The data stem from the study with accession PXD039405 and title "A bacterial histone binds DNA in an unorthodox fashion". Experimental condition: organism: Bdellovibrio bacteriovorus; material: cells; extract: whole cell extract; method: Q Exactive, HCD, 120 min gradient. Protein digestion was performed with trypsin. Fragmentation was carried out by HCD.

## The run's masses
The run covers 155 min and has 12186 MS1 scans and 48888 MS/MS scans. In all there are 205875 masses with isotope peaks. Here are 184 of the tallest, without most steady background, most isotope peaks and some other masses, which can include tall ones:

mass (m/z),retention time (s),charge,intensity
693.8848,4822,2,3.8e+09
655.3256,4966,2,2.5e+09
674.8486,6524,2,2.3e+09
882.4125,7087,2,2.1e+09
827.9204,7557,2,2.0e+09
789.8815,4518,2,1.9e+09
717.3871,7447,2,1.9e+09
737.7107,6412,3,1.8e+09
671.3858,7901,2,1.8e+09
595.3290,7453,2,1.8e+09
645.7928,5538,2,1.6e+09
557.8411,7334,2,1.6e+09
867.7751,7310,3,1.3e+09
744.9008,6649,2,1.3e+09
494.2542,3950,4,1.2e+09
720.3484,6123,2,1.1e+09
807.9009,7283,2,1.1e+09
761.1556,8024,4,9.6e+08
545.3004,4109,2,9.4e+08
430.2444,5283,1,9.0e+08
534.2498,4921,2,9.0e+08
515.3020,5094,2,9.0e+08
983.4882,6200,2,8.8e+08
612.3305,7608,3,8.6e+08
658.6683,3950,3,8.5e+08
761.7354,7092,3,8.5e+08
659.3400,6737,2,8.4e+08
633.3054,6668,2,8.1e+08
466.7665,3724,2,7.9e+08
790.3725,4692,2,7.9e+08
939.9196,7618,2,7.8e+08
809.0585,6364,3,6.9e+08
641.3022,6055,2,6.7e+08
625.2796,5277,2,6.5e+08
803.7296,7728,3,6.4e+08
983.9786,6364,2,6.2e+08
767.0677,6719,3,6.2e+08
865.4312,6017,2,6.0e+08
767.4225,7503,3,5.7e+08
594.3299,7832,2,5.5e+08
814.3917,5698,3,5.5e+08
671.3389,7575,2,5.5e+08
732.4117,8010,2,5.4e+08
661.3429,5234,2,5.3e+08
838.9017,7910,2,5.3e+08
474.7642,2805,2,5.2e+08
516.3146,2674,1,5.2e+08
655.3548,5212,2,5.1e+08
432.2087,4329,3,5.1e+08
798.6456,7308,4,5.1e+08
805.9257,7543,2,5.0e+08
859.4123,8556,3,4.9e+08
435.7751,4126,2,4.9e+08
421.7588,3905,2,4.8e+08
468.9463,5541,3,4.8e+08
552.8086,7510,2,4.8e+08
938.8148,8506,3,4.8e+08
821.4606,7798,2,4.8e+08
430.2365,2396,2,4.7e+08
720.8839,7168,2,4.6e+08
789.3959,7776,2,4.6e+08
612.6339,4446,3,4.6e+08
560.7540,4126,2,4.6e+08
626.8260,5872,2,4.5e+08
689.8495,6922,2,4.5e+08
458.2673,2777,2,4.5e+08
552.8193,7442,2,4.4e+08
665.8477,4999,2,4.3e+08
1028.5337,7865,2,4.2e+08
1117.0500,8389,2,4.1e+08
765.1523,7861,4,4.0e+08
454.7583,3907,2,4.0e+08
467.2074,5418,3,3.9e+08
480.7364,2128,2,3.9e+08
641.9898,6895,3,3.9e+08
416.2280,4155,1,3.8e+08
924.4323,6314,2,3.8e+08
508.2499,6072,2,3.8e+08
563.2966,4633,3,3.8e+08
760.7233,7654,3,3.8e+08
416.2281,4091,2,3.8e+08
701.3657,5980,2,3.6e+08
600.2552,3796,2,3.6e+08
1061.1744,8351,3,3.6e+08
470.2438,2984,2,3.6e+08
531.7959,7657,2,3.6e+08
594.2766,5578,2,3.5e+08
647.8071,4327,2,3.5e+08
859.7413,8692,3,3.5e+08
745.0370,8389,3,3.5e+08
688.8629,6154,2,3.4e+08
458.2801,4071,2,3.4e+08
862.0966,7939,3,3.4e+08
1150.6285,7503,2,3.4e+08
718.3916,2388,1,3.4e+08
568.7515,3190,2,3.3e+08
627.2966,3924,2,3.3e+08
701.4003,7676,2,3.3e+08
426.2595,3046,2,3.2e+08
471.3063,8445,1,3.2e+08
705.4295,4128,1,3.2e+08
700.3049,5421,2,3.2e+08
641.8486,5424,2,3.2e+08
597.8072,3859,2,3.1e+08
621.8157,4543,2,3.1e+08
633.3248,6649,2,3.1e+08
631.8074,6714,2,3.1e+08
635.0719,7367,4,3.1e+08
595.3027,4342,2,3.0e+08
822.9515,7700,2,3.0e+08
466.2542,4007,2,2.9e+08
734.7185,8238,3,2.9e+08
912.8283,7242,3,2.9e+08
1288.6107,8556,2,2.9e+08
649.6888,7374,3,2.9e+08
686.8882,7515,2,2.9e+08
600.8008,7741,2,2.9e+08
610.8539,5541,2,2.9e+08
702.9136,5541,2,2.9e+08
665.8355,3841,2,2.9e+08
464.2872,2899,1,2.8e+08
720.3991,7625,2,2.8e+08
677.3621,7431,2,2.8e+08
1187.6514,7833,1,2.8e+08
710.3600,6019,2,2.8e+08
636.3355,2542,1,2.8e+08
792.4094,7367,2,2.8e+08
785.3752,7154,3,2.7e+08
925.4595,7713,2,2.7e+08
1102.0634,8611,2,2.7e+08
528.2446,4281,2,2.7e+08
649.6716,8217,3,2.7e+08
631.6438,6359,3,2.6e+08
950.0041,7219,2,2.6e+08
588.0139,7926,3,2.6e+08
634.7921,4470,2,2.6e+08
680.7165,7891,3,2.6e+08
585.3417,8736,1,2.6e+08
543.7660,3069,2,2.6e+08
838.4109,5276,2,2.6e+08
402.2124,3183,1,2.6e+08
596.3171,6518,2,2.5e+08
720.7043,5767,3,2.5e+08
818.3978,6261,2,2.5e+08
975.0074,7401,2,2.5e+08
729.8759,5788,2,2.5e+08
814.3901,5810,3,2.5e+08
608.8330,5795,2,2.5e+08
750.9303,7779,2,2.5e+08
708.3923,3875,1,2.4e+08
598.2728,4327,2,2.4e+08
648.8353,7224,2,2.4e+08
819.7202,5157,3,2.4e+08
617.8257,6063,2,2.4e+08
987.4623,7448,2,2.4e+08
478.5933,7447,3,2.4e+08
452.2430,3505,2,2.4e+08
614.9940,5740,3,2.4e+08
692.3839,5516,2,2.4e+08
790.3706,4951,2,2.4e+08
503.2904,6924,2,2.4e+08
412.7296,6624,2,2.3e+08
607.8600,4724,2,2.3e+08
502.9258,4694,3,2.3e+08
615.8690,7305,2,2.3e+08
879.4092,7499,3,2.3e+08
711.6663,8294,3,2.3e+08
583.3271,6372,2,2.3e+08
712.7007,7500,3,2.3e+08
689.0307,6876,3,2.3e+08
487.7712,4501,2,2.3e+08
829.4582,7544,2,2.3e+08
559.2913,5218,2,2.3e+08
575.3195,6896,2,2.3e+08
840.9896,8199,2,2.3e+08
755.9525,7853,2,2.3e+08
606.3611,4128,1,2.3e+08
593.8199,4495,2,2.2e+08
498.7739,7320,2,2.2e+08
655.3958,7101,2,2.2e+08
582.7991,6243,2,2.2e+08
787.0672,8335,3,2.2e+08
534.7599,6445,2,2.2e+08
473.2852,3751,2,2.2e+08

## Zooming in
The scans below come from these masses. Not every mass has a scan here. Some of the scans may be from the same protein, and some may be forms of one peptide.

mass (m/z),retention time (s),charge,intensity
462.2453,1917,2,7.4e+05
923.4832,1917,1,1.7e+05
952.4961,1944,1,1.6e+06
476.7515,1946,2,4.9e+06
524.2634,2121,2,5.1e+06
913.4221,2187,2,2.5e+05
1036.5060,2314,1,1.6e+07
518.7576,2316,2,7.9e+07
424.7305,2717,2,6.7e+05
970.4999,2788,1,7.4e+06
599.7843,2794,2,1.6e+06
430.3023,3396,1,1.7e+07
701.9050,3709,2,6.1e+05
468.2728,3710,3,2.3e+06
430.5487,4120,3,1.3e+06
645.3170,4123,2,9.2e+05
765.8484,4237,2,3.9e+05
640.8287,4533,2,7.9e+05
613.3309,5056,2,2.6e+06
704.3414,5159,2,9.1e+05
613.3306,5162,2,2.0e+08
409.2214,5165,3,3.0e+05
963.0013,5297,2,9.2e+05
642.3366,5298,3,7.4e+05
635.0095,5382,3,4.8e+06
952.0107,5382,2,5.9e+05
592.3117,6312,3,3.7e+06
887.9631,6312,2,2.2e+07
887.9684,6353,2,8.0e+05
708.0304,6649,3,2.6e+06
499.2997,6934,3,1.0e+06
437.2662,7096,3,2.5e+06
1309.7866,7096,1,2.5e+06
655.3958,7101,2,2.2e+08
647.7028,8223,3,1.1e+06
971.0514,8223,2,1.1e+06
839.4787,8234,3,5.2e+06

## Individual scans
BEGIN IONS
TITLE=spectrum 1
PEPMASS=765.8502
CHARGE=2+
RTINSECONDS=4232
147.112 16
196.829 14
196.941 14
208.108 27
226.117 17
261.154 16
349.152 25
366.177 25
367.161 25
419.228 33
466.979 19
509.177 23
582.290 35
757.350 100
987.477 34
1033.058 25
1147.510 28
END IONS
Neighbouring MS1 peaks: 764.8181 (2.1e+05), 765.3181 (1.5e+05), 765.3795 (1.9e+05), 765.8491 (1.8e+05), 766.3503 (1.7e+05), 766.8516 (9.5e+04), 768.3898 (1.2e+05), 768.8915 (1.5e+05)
Matched peaks: 757.350 = p-NH3²⁺, 582.290 = y5, 987.477 = y8, 419.228 = y4, 1147.510 = y9, 208.108 = b2-H2O, 366.177 = b4-H2O, 367.161 = b4-NH3, 226.117 = b2, 147.112 = y1, 261.154 = y2
Matches:
- QPGTC[Carbamidomethyl]YEIYGTNK - very strong
Source protein: PepSY domain-containing protein (Bd0091, Q6MRI8)

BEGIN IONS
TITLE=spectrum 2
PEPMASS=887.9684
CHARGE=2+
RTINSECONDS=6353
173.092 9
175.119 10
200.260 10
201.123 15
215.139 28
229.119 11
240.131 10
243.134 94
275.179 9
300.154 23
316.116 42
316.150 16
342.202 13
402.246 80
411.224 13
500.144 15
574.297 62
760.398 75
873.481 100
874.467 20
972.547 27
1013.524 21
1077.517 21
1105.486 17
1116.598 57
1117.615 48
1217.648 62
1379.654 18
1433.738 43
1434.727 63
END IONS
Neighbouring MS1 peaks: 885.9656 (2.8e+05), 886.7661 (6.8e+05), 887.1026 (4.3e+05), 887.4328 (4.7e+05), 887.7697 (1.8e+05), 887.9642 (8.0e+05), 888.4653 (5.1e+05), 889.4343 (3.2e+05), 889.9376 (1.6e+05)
Matched peaks: 873.481 = y9, 243.134 = b2, 402.246 = y4, 760.398 = y8, 574.297 = y6, 1217.648 = y13, 1116.598 = y12, 215.139 = a2, 972.547 = y10, 316.150 = internal EVS, 201.123 = internal LS, 342.202 = b3, 411.224 = b4-H2O, 229.119 = internal EV, 175.119 = y1
Matches:
- IEVSETGSVLSVGDGVAR - strong
Source protein: ATP synthase subunit alpha (atpA, Q6MGM5)

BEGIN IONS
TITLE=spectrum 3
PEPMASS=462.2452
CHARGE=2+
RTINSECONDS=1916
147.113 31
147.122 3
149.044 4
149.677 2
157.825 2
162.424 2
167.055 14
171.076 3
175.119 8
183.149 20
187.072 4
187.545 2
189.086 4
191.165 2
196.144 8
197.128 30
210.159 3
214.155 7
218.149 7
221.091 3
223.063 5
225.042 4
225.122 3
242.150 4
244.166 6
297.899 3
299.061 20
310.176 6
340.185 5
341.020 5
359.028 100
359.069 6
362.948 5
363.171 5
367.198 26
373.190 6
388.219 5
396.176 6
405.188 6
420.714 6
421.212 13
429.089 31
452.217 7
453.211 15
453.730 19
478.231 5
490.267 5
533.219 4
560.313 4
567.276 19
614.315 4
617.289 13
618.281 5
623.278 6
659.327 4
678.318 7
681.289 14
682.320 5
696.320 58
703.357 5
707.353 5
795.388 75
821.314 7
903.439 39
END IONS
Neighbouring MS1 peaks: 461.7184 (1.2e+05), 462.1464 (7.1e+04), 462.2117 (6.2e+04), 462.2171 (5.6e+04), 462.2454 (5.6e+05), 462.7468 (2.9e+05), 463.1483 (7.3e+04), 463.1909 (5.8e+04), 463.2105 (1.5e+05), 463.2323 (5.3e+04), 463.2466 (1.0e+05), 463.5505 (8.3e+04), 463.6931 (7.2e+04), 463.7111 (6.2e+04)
Matched peaks: 795.388 = y7, 696.320 = y6, 147.113 = y1, 367.198 = y3, 453.730 = p-NH3²⁺, 567.276 = y5, 310.176 = y2, 478.231 = y4-H2O, 340.185 = b3-NH3, 614.315 = b6, 210.159 = b2-H2O
Matches:
- KVEAEGYK - very strong
Source protein: PepSY domain-containing protein (Bd0091, Q6MRI8)

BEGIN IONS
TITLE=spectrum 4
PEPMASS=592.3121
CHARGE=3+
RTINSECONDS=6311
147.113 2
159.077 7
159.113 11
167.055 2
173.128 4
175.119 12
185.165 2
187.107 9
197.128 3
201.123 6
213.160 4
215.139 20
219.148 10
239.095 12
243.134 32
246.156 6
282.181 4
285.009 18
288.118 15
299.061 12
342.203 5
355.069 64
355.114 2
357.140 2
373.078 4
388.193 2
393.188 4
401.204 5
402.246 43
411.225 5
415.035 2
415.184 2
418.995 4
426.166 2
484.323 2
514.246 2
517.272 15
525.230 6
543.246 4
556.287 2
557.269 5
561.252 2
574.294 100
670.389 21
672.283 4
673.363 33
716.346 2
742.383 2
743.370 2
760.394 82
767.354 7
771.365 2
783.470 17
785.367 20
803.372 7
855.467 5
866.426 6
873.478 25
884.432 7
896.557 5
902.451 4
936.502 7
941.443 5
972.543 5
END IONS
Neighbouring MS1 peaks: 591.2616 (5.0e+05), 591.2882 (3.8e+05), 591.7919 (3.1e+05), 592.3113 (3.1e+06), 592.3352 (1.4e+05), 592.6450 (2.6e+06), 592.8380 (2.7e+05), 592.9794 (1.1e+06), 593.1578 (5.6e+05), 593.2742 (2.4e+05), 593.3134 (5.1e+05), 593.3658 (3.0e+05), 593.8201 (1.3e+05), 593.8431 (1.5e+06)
Same neutral mass as scan 2, at another charge. The peaks in common include scan 2's b2, b3, y1, y4, y6, y8, y9 and y10.
Matched peaks: 574.294 = y6, 760.394 = y8, 402.246 = y4, 673.363 = y7, 243.134 = b2, 873.478 = y9, 215.139 = a2, 785.367 = b8-H2O, 517.272 = y5, 175.119 = y1, 159.113 = internal VS-CO, 187.107 = internal VS, 803.372 = b8, 884.432 = b9-H2O, 201.123 = internal LS, 246.156 = y2, 411.225 = b4-H2O, 342.203 = b3, 972.543 = y10, 855.467 = y9-H2O, 557.269 = y6-NH3, 173.128 = internal LS-CO, 213.160 = internal VL, 902.451 = b9, 716.346 = b7, 185.165 = internal VL-CO, 742.383 = y8-H2O, 743.370 = y8-NH3, 556.287 = y6-H2O
Matches:
- IEVSETGSVLSVGDGVAR - very strong
Source protein: ATP synthase subunit alpha (atpA, Q6MGM5)
Likely also present: SAEIIGEVLPR, charge 2, m/z 592.34; its peaks: 159.077 = b2, 288.118 = b3, 401.204 = b4, 484.323 = y4, 670.389 = y6, 783.470 = y7, 896.557 = y8

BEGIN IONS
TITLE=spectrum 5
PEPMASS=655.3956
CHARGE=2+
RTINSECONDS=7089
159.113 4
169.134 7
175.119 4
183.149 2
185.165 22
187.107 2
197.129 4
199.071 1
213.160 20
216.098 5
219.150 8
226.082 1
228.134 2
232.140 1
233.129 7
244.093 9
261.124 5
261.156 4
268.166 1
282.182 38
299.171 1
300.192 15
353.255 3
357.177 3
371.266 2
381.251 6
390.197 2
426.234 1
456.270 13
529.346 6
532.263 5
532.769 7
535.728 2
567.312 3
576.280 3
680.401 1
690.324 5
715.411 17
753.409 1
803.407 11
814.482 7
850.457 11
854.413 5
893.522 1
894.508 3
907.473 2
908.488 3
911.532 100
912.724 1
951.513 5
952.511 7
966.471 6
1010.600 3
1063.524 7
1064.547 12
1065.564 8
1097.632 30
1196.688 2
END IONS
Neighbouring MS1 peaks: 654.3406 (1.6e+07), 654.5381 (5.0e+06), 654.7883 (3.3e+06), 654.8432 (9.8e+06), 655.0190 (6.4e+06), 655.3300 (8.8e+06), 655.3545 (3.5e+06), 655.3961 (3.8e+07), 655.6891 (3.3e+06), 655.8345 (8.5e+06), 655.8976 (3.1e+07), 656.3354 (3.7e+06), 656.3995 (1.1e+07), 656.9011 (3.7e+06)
Matched peaks: 911.532 = y9, 282.182 = b3-H2O, 1097.632 = y11, 185.165 = a2, 213.160 = b2, 715.411 = y7, 300.192 = b3, 456.270 = y9²⁺, 814.482 = y8, 169.134 = internal VP-CO, 529.346 = y5, 381.251 = b4-H2O, 197.129 = internal VP, 175.119 = y1, 159.113 = internal VS-CO, 567.312 = internal PVGEAL, 1010.600 = y10, 357.177 = internal VGEA, 894.508 = y9-NH3, 187.107 = internal VS, 232.140 = y2, 893.522 = y9-H2O
Matches:
- IVSVPVGEALLGR - very strong
Source protein: ATP synthase subunit alpha (atpA, Q6MGM5)

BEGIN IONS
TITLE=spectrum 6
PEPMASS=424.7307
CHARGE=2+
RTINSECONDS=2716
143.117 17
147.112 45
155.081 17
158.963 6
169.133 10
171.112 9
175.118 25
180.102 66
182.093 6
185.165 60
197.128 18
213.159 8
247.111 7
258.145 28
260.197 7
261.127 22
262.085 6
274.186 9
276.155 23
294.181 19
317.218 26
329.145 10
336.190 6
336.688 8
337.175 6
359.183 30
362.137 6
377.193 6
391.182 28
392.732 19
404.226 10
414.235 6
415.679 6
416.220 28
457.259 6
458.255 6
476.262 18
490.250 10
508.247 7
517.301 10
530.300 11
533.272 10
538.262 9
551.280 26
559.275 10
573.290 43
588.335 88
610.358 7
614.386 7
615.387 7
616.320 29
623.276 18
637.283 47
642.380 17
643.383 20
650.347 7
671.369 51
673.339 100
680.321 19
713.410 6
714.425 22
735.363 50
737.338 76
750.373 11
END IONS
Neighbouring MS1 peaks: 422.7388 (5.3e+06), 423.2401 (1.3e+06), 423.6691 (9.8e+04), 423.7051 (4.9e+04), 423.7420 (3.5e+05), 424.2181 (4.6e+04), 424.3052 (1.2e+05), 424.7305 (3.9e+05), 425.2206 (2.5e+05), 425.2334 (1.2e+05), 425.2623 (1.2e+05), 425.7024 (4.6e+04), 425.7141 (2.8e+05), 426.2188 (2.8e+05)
Matched peaks: 588.335 = y6, 671.369 = y7-CH4SO, 735.363 = y7, 147.112 = y1, 359.183 = y7-H2O²⁺, 416.220 = p-NH3²⁺, 317.218 = y3, 261.127 = b2, 392.732 = p-CH4SO²⁺, 197.128 = b2-CH4SO, 329.145 = internal AAEG, 517.301 = y5, 260.197 = y2
Matches:
- IM[Oxidation]AAEGIK - very strong
Source protein: MutS-like mismatch repair protein, ATPases (mutS, Q6MJ71)

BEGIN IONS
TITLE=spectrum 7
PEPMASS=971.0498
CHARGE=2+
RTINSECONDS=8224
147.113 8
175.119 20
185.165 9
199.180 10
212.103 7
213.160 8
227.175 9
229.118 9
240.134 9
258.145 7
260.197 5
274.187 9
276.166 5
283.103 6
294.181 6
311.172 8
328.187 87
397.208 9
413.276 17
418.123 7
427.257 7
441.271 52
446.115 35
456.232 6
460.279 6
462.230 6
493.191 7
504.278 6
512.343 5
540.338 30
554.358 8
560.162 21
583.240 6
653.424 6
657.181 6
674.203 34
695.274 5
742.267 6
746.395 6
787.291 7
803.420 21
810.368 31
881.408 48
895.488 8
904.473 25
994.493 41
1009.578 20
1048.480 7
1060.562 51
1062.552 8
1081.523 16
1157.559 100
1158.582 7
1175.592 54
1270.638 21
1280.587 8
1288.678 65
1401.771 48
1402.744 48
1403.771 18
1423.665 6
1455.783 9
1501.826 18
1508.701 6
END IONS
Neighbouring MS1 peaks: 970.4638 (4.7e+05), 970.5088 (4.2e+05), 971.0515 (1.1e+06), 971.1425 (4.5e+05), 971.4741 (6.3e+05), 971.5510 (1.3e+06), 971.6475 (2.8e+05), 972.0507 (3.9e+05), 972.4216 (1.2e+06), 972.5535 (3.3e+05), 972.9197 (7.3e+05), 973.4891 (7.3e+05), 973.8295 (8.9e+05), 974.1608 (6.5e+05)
Matched peaks: 328.187 = b3, 1288.678 = y12, 1175.592 = y11, 441.271 = b4, 1060.562 = y10, 1401.771 = y13, 540.338 = b5, 904.473 = y8, 803.420 = y7, 175.119 = y1, 413.276 = a4, 199.180 = internal II-CO, 240.134 = internal GVT-H2O, 229.118 = internal DL, 227.175 = internal II, 274.187 = y2, 185.165 = a2, 213.160 = b2, 427.257 = internal VDLV, 258.145 = internal GVT, 653.424 = b6, 504.278 = y4, 512.343 = a5
Matches:
- LVDLVIIDGVTGELTEVR - very strong
Source protein: Membrane protein (Bd1578, Q6MMP8)

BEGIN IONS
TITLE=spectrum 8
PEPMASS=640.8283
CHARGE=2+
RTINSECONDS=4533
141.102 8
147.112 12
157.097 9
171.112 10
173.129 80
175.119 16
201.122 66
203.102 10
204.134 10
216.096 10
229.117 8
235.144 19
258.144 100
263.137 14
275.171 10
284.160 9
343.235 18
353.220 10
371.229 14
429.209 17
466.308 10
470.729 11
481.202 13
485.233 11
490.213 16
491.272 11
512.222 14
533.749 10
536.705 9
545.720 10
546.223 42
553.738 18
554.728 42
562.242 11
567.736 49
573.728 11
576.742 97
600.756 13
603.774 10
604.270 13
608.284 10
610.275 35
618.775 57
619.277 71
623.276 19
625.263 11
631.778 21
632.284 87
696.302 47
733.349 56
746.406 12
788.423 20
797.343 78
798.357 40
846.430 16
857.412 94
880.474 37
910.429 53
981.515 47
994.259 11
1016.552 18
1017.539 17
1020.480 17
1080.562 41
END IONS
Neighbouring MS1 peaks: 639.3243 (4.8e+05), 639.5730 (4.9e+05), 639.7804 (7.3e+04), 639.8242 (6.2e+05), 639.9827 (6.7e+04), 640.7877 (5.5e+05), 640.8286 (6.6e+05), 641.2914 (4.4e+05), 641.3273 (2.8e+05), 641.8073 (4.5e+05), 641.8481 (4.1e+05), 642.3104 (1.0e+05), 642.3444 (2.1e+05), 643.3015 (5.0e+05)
Matched peaks: 258.144 = b3, 173.129 = a2, 797.343 = y8, 201.122 = b2, 733.349 = y8-CH4SO, 910.429 = y9, 696.302 = y7, 343.235 = a4, 846.430 = y9-CH4SO, 371.229 = b4, 147.112 = y1, 353.220 = b4-H2O, 204.134 = y2
Matches:
- SLGLLTGSNM[Oxidation]SGK - very strong
Source protein: MutS-like mismatch repair protein, ATPases (mutS, Q6MJ71)

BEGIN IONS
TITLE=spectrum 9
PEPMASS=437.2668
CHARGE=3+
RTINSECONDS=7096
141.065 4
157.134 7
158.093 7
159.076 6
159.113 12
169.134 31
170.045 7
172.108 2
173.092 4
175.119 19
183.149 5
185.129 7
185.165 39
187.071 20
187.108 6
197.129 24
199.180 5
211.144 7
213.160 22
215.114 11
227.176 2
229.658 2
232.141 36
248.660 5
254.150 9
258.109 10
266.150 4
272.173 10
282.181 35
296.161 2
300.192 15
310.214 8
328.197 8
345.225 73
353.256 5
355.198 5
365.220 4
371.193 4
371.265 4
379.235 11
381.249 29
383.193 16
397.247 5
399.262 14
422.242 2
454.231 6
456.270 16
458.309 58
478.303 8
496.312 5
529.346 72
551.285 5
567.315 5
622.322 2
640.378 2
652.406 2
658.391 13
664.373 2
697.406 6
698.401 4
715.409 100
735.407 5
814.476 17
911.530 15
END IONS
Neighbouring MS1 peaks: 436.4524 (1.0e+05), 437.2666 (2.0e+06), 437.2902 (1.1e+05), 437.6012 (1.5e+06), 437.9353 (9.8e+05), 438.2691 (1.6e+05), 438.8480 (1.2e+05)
Same neutral mass as scan 5, at another charge and at about the same time. Recurring here: scan 5's b3, y1, y2, y5, y7, y8, y9 and y9²⁺.
Matched peaks: 715.409 = y7, 345.225 = y3, 529.346 = y5, 458.309 = y4, 185.165 = a2, 232.141 = y2, 282.181 = b3-H2O, 169.134 = internal VP-CO, 381.249 = b4-H2O, 197.129 = internal VP, 213.160 = b2, 187.071 = internal GE, 175.119 = y1, 814.476 = y8, 456.270 = y9²⁺, 383.193 = internal PVGE, 300.192 = b3, 911.530 = y9, 399.262 = b4, 658.391 = y6, 159.113 = internal VS-CO, 215.114 = y2-NH3, 258.109 = internal GEA, 254.150 = internal PVG, 478.303 = b5-H2O, 328.197 = y3-NH3, 157.134 = internal AL-CO, 158.093 = y1-NH3, 185.129 = internal AL, 454.231 = internal PVGEA, 697.406 = y7-H2O, 159.076 = internal GE-CO, 187.108 = internal VS, 199.180 = internal LL-CO, 567.315 = internal PVGEAL, 496.312 = b5, 371.193 = internal GEAL, 371.265 = a4, 652.406 = b7, 229.658 = y4²⁺, 640.378 = y6-H2O, 227.176 = internal LL
Matches:
- IVSVPVGEALLGR - very strong
Source protein: ATP synthase subunit alpha (atpA, Q6MGM5)

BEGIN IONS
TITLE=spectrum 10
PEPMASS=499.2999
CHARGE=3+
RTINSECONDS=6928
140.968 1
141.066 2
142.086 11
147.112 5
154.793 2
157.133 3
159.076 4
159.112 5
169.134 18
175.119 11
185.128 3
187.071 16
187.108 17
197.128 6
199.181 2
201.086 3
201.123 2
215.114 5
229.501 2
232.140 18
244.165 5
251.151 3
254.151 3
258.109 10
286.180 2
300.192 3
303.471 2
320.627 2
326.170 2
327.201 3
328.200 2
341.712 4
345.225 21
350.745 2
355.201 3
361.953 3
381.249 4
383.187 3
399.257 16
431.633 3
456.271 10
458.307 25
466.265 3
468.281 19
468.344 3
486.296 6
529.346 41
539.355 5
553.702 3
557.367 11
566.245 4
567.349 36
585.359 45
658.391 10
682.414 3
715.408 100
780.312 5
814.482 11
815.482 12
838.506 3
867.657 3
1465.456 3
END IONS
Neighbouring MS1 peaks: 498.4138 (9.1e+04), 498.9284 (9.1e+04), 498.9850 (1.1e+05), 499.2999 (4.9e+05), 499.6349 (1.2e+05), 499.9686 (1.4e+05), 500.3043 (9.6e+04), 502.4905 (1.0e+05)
Compared with scan 9, this peptide measures about 186.10 Da heavier. Recurring here: scan 9's y2, y3, y4, y5, y6, y7, y8 and y9²⁺. Moved by the same mass: that scan's b2 to 399.257 (b3 here), b3 to 486.296 (b4 here), b4 to 585.359 (b5 here), b5 to 682.414 (b6 here), b7 to 838.506 (b8 here).
Matched peaks: 715.408 = y7, 585.359 = b5, 529.346 = y5, 567.349 = b5-H2O, 458.307 = y4, 345.225 = y3, 468.281 = b4-H2O, 169.134 = internal VP-CO, 232.140 = y2, 187.108 = internal VS, 399.257 = b3, 187.071 = internal GE, 557.367 = a5, 175.119 = y1, 142.086 = b2-NH3²⁺, 814.482 = y8, 456.271 = y9²⁺, 258.109 = internal GEA, 658.391 = y6, 197.128 = internal VP, 486.296 = b4, 159.112 = a1, 215.114 = y2-NH3, 341.712 = b6²⁺, 381.249 = b3-H2O, 159.076 = internal GE-CO, 300.192 = b2, 838.506 = b8, 157.133 = internal AL-CO, 682.414 = b6, 201.086 = internal EA, 254.151 = internal PVG, 185.128 = internal AL, 328.200 = y3-NH3
Matches:
- K[Carboxymethyl]IVSVPVGEALLGR - moderate
Source protein: ATP synthase subunit alpha (atpA, Q6MGM5), if the peptide is right

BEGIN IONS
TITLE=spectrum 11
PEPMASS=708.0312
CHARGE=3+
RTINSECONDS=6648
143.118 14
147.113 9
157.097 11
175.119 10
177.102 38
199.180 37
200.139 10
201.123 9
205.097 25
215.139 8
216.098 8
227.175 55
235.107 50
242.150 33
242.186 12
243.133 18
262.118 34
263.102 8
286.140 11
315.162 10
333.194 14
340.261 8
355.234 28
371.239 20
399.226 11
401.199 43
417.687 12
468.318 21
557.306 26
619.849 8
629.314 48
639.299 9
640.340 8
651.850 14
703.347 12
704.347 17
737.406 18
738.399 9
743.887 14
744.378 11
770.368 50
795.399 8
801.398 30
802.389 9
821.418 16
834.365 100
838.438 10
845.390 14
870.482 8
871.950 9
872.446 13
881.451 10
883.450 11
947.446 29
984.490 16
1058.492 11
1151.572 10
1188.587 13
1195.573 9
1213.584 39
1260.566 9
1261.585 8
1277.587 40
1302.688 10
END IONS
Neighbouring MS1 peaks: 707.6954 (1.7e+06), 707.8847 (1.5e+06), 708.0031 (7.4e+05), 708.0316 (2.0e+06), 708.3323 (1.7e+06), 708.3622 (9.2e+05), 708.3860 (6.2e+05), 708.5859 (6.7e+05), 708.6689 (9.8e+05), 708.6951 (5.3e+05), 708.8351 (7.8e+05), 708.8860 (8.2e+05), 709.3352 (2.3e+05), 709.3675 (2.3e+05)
Matched peaks: no ion series assigned
Matches: none found

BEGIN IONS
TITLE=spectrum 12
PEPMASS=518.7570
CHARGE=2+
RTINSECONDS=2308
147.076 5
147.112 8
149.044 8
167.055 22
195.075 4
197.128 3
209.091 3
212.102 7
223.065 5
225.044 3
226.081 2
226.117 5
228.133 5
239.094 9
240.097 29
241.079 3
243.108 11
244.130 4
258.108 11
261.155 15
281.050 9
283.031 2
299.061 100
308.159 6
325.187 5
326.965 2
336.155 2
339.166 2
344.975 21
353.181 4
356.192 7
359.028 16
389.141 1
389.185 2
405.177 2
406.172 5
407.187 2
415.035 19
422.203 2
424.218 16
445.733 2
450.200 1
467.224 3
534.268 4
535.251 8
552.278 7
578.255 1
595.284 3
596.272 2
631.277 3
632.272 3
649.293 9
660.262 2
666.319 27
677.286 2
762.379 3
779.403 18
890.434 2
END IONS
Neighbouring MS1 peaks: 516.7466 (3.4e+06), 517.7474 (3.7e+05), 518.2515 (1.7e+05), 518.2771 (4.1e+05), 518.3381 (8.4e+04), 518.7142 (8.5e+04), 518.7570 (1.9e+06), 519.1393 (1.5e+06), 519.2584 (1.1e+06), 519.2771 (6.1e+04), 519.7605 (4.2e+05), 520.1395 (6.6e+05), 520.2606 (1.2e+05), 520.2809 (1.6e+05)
Matched peaks: 240.097 = b2-H2O, 666.319 = y5, 779.403 = y6, 424.218 = y3, 261.155 = y2, 258.108 = b2, 649.293 = y5-NH3, 535.251 = y4-NH3, 147.112 = y1, 356.192 = internal QIN, 552.278 = y4, 406.172 = internal NQY, 353.181 = b3-H2O, 244.130 = y2-NH3, 534.268 = y4-H2O, 241.079 = b2-NH3, 762.379 = y6-NH3, 595.284 = b5-H2O, 467.224 = b4-H2O, 407.187 = y3-NH3, 890.434 = y7-NH3, 596.272 = b5-NH3
Matches:
- EQINQYNK - very strong
Source protein: ATP synthase subunit alpha (atpA, Q6MGM5)

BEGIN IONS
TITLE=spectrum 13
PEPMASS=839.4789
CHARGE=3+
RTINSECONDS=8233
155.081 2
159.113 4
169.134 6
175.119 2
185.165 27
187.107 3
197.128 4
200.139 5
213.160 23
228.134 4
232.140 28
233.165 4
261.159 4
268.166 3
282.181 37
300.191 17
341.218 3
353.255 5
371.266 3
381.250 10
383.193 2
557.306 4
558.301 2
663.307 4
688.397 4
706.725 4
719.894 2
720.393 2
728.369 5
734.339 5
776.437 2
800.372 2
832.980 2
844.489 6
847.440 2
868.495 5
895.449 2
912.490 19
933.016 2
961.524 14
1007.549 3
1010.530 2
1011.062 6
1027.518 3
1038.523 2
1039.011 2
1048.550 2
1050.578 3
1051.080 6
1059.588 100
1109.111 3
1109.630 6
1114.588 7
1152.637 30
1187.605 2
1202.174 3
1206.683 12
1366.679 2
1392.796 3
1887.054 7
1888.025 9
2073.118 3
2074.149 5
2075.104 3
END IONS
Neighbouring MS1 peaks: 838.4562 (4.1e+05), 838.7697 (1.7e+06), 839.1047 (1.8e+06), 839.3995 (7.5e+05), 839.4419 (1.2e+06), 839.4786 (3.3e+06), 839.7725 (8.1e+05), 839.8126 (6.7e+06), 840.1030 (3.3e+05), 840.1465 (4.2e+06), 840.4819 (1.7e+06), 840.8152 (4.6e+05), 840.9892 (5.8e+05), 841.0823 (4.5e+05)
Against scan 9, the neutral mass is about 1206.64 Da heavier. Shared peaks include that scan's b2, b3, y1 and y2. Moved by the same mass, divided by the ion's charge: that scan's y4²⁺ to 832.980 (y16²⁺ here), y9²⁺ to 1059.588 (y21²⁺ here).
Matched peaks: 1059.588 = y21²⁺, 282.181 = b3-H2O, 1152.637 = y23²⁺, 232.140 = y2, 185.165 = a2, 213.160 = b2, 912.490 = y9, 300.191 = b3, 961.524 = y19²⁺, 381.250 = b4-H2O, 169.134 = internal VP-CO, 1011.062 = y20²⁺, 1051.080 = y21-NH3²⁺, 868.495 = y17²⁺, 728.369 = y7, 197.128 = internal VP, 557.306 = y5, 159.113 = internal VS-CO, 1202.174 = y24²⁺, 1027.518 = y10, 187.107 = internal VS, 1050.578 = y21-H2O²⁺, 175.119 = y1, 720.393 = y14²⁺ iso1, 933.016 = y18²⁺, 832.980 = y16²⁺, 719.894 = y14²⁺, 383.193 = internal PVGE, 776.437 = y15²⁺
Matches:
- IVSVPVGEALLGRVVDALGNPIDGR - very strong
Source protein: ATP synthase subunit alpha (atpA, Q6MGM5)

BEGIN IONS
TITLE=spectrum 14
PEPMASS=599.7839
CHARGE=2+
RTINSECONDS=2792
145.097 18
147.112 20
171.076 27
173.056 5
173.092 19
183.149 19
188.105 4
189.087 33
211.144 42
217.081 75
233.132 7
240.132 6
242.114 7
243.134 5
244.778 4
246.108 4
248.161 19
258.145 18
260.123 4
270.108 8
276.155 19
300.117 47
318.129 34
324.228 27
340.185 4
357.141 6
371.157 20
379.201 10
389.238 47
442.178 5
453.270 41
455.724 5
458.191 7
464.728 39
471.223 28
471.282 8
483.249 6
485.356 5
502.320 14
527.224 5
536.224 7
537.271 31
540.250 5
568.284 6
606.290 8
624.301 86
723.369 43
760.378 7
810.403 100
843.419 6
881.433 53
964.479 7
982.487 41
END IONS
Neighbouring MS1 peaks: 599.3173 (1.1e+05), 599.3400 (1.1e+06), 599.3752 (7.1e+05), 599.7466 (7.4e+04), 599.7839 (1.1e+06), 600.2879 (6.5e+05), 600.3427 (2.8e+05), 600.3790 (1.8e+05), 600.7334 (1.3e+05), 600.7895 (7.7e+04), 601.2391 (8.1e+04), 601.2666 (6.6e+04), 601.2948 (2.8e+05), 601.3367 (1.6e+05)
Matched peaks: 810.403 = y8, 624.301 = y6, 217.081 = b2, 881.433 = y9, 300.117 = b3-H2O, 723.369 = y7, 982.487 = y10, 318.129 = b3, 189.087 = a2, 537.271 = y5, 371.157 = b4-H2O, 147.112 = y1, 173.092 = internal TA, 248.161 = y2, 258.145 = internal ASV, 145.097 = internal TA-CO, 379.201 = y3, 606.290 = y6-H2O, 964.479 = y10-H2O, 242.114 = internal TAS-H2O, 458.191 = b5-H2O, 240.132 = internal ASV-H2O, 540.250 = y11-H2O²⁺, 260.123 = internal TAS, 246.108 = internal SGT
Matches:
- TDTASVSGTMTK - very strong
Source protein: MutS-like mismatch repair protein, ATPases (mutS, Q6MJ71)

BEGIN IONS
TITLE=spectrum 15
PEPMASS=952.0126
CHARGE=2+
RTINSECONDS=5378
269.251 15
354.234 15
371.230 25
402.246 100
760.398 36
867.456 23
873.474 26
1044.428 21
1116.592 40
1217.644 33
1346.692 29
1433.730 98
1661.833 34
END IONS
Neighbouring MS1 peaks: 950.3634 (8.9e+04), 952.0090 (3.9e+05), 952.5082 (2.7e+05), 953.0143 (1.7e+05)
Relative to scan 2, this peptide measures about 128.09 Da heavier. Recurring here: scan 2's y4, y8, y9, y12 and y13. Shifted by that mass: that scan's b2 to 371.230 (b3 here).
Matched peaks: 402.246 = y4, 1433.730 = y15, 1116.592 = y12, 760.398 = y8, 1661.833 = y17, 1217.644 = y13, 1346.692 = y14, 873.474 = y9, 371.230 = b3
Matches:
- KIEVSETGSVLSVGDGVAR - very strong
Source protein: ATP synthase subunit alpha (atpA, Q6MGM5)

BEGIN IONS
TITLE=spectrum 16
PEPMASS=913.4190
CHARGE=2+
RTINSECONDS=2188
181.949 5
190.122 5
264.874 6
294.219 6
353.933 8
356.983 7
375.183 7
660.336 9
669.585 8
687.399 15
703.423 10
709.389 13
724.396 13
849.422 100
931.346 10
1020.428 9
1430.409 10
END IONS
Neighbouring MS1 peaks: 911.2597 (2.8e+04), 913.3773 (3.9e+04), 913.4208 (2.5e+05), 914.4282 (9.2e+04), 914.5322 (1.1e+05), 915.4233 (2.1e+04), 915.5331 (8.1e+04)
Matched peaks: no ion series assigned
Matches: unassigned

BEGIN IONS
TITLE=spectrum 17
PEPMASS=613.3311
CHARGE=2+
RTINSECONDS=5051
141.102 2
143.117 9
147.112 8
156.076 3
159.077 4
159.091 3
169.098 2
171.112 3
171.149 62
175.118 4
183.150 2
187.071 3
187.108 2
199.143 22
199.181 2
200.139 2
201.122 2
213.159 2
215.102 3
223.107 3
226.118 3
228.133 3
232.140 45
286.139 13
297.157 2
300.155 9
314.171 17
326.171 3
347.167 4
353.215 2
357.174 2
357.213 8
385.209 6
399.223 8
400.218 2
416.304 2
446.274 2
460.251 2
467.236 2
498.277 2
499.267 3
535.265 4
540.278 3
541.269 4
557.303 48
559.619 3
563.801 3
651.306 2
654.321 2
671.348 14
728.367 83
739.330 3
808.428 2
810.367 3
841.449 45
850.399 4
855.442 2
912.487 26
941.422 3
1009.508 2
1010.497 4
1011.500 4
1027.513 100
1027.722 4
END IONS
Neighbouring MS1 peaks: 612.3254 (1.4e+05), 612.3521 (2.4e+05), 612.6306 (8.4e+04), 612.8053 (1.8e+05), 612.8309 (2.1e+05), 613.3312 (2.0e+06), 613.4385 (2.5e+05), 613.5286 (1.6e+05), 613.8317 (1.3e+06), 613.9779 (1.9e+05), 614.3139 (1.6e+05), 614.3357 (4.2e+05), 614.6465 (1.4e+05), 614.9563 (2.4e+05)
Compared with scan 13, this peptide measures about 1290.77 Da lighter. The peaks in common include scan 13's y1, y2, y5, y7, y9 and y10.
Matched peaks: 1027.513 = y10, 728.367 = y7, 171.149 = a2, 557.303 = y5, 232.140 = y2, 841.449 = y8, 912.487 = y9, 199.143 = b2, 314.171 = b3, 671.348 = y6, 286.139 = internal VDA, 300.155 = internal DAL, 143.117 = internal LG-CO, 357.213 = a4, 399.223 = internal VDAL, 385.209 = b4, 347.167 = y3, 1011.500 = y10-NH3 iso1, 175.118 = y1, 159.077 = internal DA-CO, 1010.497 = y10-NH3, 540.278 = y5-NH3, 187.071 = internal DA, 171.112 = internal LG, 326.171 = internal PID, 563.801 = y11²⁺, 215.102 = internal VD, 1009.508 = y10-H2O, 187.108 = internal VD-CO, 654.321 = y6-NH3, 357.174 = internal DALG, 460.251 = y4
Matches:
- VVDALGNPIDGR - very strong
Source protein: ATP synthase subunit alpha (atpA, Q6MGM5)

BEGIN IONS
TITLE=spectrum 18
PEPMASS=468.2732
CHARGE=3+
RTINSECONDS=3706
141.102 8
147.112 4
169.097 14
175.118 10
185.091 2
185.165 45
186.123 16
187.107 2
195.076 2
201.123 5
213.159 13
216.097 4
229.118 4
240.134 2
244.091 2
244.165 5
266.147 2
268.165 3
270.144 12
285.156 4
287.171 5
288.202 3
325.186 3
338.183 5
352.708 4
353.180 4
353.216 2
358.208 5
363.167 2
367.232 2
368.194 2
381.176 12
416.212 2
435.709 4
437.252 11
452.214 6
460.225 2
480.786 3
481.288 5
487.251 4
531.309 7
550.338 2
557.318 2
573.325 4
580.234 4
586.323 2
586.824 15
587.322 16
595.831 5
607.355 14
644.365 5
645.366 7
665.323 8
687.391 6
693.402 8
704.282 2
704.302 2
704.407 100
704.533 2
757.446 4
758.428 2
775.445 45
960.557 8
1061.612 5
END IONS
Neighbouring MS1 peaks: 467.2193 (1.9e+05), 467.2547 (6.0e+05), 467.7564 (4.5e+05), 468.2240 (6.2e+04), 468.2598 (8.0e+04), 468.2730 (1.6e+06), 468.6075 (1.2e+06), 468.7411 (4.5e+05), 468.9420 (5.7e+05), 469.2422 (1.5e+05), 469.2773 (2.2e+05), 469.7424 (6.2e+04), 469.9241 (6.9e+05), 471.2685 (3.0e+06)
Matched peaks: 704.407 = y6, 185.165 = a2, 775.445 = y7, 587.322 = y10-NH3²⁺, 586.824 = y10-H2O²⁺, 607.355 = y5, 169.097 = internal AP, 213.159 = b2, 437.252 = y3, 175.118 = y1, 960.557 = y8, 141.102 = internal AP-CO, 531.309 = y9²⁺, 645.366 = y11²⁺, 687.391 = y6-NH3, 338.183 = y2, 201.123 = internal VE-CO, 595.831 = y10²⁺, 1061.612 = y9, 287.171 = internal TK[Carbamidomethyl], 358.208 = internal TK[Carbamidomethyl]A, 352.708 = y6²⁺, 487.251 = internal ETK[Carbamidomethyl]A, 229.118 = internal VE, 480.786 = y8²⁺, 268.165 = internal PGI, 550.338 = y4, 758.428 = y7-NH3, 416.212 = internal ETK[Carbamidomethyl], 367.232 = internal PGIV
Matches:
- IVETK[Carbamidomethyl]APGIVYR - strong
Source protein: ATP synthase subunit alpha (atpA, Q6MGM5)

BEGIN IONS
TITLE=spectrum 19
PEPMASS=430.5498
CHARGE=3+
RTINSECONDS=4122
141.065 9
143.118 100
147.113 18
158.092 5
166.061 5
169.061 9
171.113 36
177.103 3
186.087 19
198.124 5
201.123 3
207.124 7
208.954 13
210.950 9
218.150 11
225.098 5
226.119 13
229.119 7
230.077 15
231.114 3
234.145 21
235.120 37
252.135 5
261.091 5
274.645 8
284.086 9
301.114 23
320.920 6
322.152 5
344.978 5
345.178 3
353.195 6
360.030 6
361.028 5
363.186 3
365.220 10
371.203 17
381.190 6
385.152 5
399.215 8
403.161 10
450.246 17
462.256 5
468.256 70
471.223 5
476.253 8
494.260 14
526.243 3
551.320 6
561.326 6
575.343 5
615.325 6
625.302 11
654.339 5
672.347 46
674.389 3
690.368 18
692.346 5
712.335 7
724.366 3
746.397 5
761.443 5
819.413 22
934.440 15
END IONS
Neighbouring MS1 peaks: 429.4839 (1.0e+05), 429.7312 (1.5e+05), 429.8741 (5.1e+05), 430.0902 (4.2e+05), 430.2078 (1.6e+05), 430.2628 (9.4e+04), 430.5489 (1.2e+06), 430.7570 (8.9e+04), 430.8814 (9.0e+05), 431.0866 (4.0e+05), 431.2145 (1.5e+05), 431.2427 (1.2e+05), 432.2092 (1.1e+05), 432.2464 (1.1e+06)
Matched peaks: 143.118 = a2, 468.256 = y4, 672.347 = y6, 235.120 = internal PH, 171.113 = b2, 301.114 = internal AND, 819.413 = y7, 234.145 = y2, 186.087 = internal AN, 147.113 = y1, 450.246 = y4-H2O, 371.203 = y3, 230.077 = internal ND, 934.440 = y8, 226.119 = y4-NH3²⁺, 207.124 = internal PH-CO, 615.325 = y5, 353.195 = y3-H2O, 471.223 = b5, 158.092 = internal AN-CO, 654.339 = y6-H2O, 322.152 = internal PHS, 225.098 = internal HS, 177.103 = y3-H2O²⁺
Matches:
- AVANDFGFPHSK - strong
Source protein: MutS-like mismatch repair protein, ATPases (mutS, Q6MJ71)

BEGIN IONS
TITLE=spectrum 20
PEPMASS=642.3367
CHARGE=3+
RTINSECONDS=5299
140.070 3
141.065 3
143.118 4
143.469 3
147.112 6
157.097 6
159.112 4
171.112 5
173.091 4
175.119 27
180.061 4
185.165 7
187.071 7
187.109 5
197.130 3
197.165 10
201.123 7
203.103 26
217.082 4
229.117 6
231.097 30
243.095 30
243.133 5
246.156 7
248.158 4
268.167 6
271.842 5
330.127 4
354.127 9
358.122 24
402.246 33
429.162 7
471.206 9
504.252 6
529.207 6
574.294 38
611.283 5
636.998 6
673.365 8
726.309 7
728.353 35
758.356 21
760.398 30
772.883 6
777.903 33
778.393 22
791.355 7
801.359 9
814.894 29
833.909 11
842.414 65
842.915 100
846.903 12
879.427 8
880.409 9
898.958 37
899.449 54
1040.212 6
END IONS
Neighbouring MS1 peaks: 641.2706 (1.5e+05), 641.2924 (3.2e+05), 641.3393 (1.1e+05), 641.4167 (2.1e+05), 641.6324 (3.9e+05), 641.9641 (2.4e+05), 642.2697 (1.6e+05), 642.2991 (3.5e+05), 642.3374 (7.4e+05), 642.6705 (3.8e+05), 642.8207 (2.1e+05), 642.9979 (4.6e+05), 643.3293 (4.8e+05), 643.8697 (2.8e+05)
Compared with scan 2, the neutral mass is about 150.07 Da heavier. Recurring here: scan 2's y1, y4, y6 and y8.
Matched peaks: 842.915 = y17²⁺ iso1, 842.414 = y17²⁺, 574.294 = y6, 898.958 = y18²⁺, 728.353 = y15²⁺, 402.246 = y4, 760.398 = y8, 175.119 = y1, 833.909 = y17-NH3²⁺, 673.365 = y7, 246.156 = y2
Matches:
- KIEVSETGSVLSVGDGVAR + a sodium ion in place of a proton (+21.982 Da) (site open) - strong
Source protein: ATP synthase subunit alpha (atpA, Q6MGM5)

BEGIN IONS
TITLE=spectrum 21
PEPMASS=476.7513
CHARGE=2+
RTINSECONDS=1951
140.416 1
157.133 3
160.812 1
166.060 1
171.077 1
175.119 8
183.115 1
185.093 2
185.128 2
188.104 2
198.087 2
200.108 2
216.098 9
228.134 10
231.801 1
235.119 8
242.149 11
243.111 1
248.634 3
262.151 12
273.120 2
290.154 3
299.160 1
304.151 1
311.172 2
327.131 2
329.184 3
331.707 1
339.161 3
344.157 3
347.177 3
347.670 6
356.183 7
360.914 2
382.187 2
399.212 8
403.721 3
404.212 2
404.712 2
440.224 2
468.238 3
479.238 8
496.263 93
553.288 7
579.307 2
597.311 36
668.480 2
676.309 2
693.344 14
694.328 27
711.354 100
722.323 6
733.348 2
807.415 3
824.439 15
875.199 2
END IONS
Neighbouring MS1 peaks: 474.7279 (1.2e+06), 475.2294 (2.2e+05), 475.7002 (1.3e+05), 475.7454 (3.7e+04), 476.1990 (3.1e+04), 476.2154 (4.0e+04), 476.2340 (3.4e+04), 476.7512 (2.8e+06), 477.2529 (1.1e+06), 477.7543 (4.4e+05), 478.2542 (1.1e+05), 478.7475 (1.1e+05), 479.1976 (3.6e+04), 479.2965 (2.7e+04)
Matched peaks: 711.354 = y6, 496.263 = y4, 597.311 = y5, 694.328 = y6-NH3, 824.439 = y7, 693.344 = y6-H2O, 262.151 = y2, 242.149 = b3, 228.134 = internal IN, 216.098 = internal NT, 175.119 = y1, 399.212 = y3, 235.119 = internal PH, 479.238 = y4-NH3, 356.183 = y6²⁺, 347.670 = y6-NH3²⁺, 468.238 = p-NH3²⁺, 290.154 = y5-H2O²⁺, 807.415 = y7-NH3, 248.634 = y4²⁺, 403.721 = y7-H2O²⁺, 347.177 = y6-H2O²⁺, 157.133 = internal AI-CO, 329.184 = internal INT, 579.307 = y5-H2O, 382.187 = y3-NH3, 188.104 = internal NT-CO, 404.712 = y7-NH3²⁺ iso1, 404.212 = y7-NH3²⁺, 311.172 = internal INT-H2O, 185.128 = internal AI, 198.087 = internal NT-H2O, 299.160 = y5²⁺
Matches:
- GAINTPHSR - very strong
Source protein: ATP synthase subunit alpha (atpA, Q6MGM5)

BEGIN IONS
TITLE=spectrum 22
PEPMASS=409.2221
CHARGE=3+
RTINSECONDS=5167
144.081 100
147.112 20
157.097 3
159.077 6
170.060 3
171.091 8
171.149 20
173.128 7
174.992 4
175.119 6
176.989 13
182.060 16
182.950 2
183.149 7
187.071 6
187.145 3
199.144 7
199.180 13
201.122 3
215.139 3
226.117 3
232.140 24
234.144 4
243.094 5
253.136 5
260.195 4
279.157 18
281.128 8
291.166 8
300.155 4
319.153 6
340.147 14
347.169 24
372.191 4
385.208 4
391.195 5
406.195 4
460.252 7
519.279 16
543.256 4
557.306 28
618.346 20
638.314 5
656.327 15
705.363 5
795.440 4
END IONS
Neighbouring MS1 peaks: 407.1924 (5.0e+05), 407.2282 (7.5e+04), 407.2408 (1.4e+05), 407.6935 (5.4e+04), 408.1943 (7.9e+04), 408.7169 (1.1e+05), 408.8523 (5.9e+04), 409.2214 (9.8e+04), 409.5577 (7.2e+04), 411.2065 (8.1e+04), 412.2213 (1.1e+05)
Same neutral mass as scan 17, in a different charge state, but 2 min later. The peaks in common include that scan's b2, b4, y1, y2, y3, y4 and y5.
Matched peaks: 557.306 = y5, 232.140 = y2, 347.169 = y3, 171.149 = a2, 279.157 = y5²⁺, 199.144 = b2, 460.252 = y4, 175.119 = y1, 385.208 = b4, 300.155 = internal DAL
Matches:
- VVDALGNPIDGR - very strong
Source protein: ATP synthase subunit alpha (atpA, Q6MGM5)

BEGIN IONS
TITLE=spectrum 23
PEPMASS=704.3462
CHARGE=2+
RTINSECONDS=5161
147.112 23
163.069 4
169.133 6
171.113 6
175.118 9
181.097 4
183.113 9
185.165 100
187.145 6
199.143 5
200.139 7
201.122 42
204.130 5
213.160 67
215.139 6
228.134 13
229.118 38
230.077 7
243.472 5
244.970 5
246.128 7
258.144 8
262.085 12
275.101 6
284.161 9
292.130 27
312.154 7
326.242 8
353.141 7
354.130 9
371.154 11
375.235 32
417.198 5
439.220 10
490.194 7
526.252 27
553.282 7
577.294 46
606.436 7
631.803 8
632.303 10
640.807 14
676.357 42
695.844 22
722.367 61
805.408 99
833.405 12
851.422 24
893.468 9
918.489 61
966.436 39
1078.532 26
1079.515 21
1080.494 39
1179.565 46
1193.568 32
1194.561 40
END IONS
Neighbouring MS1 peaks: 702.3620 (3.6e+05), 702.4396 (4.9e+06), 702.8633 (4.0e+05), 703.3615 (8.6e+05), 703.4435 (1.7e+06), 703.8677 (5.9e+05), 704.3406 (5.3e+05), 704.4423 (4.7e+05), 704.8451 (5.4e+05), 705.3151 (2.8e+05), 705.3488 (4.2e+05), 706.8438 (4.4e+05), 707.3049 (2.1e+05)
Matched peaks: 805.408 = y7, 918.489 = y8, 1179.565 = y10, 577.294 = y5, 201.122 = a2, 676.357 = y6, 229.118 = b2, 375.235 = y3, 1078.532 = y9, 175.118 = y1, 312.154 = b3-H2O, 490.194 = b4
Matches:
- VETC[Carbamidomethyl]IEVSDSLR - very strong
Source protein: MutS-like mismatch repair protein, ATPases (mutS, Q6MJ71)

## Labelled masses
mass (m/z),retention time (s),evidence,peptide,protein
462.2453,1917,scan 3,KVEAEGYK,PepSY domain-containing protein (Q6MRI8)
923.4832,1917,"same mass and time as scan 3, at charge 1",KVEAEGYK,PepSY domain-containing protein (Q6MRI8)
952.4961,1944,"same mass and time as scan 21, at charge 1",GAINTPHSR,atpA
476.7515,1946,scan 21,GAINTPHSR,atpA
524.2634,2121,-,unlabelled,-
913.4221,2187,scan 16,unlabelled,-
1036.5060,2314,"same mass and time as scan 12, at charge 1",EQINQYNK,atpA
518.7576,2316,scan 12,EQINQYNK,atpA
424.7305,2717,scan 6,IM[Oxidation]AAEGIK,mutS
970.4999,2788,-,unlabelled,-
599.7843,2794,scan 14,TDTASVSGTMTK,mutS
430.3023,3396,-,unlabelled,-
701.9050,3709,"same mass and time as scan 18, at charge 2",IVETK[Carbamidomethyl]APGIVYR,atpA
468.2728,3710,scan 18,IVETK[Carbamidomethyl]APGIVYR,atpA
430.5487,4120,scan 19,AVANDFGFPHSK,mutS
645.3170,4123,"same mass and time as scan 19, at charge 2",AVANDFGFPHSK,mutS
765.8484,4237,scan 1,QPGTC[Carbamidomethyl]YEIYGTNK,PepSY domain-containing protein (Q6MRI8)
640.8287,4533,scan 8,SLGLLTGSNM[Oxidation]SGK,mutS
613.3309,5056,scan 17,VVDALGNPIDGR,atpA
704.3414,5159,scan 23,VETC[Carbamidomethyl]IEVSDSLR,mutS
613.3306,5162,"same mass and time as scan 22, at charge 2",VVDALGNPIDGR,atpA
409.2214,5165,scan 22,VVDALGNPIDGR,atpA
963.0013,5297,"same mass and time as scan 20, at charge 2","KIEVSETGSVLSVGDGVAR plus a sodium ion in place of a proton (+21.982 Da), site not determined",atpA
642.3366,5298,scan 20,KIEVSETGSVLSVGDGVAR with a sodium ion in place of a proton (+21.982 Da) (unlocalised),atpA
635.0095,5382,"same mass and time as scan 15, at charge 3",KIEVSETGSVLSVGDGVAR,atpA
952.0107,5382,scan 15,KIEVSETGSVLSVGDGVAR,atpA
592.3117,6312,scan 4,IEVSETGSVLSVGDGVAR,atpA
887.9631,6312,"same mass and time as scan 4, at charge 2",IEVSETGSVLSVGDGVAR,atpA
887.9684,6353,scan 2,IEVSETGSVLSVGDGVAR,atpA
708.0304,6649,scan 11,unlabelled,-
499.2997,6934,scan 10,K[Carboxymethyl]IVSVPVGEALLGR (uncertain),"atpA, if the peptide is right"
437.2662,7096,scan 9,IVSVPVGEALLGR,atpA
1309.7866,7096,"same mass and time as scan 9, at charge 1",IVSVPVGEALLGR,atpA
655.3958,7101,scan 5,IVSVPVGEALLGR,atpA
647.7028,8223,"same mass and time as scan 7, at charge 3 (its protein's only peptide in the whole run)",LVDLVIIDGVTGELTEVR,Membrane protein (Q6MMP8) (rests on one peptide)
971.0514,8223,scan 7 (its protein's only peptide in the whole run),LVDLVIIDGVTGELTEVR,Membrane protein (Q6MMP8) (rests on one peptide)
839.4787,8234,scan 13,IVSVPVGEALLGRVVDALGNPIDGR,atpA

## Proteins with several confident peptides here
- Scans 1 and 3: 2 peptides of PepSY domain-containing protein (Bd0091, Q6MRI8). These scans cover residues 40-47 and 53-65 of its 85 residues.
- Scans 2, 4, 5, 9, 12, 13, 15, 17, 18, 20, 21 and 22: 8 peptides of ATP synthase subunit alpha (atpA, Q6MGM5). These scans cover residues 16-42 and 96-141 of its 507 residues. Scan 10 may belong here too.
- Scans 6, 8, 14, 19 and 23: 5 peptides of MutS-like mismatch repair protein, ATPases (mutS, Q6MJ71). These scans cover residues 2-13, 418-442, 474-485 and 599-606 of its 610 residues.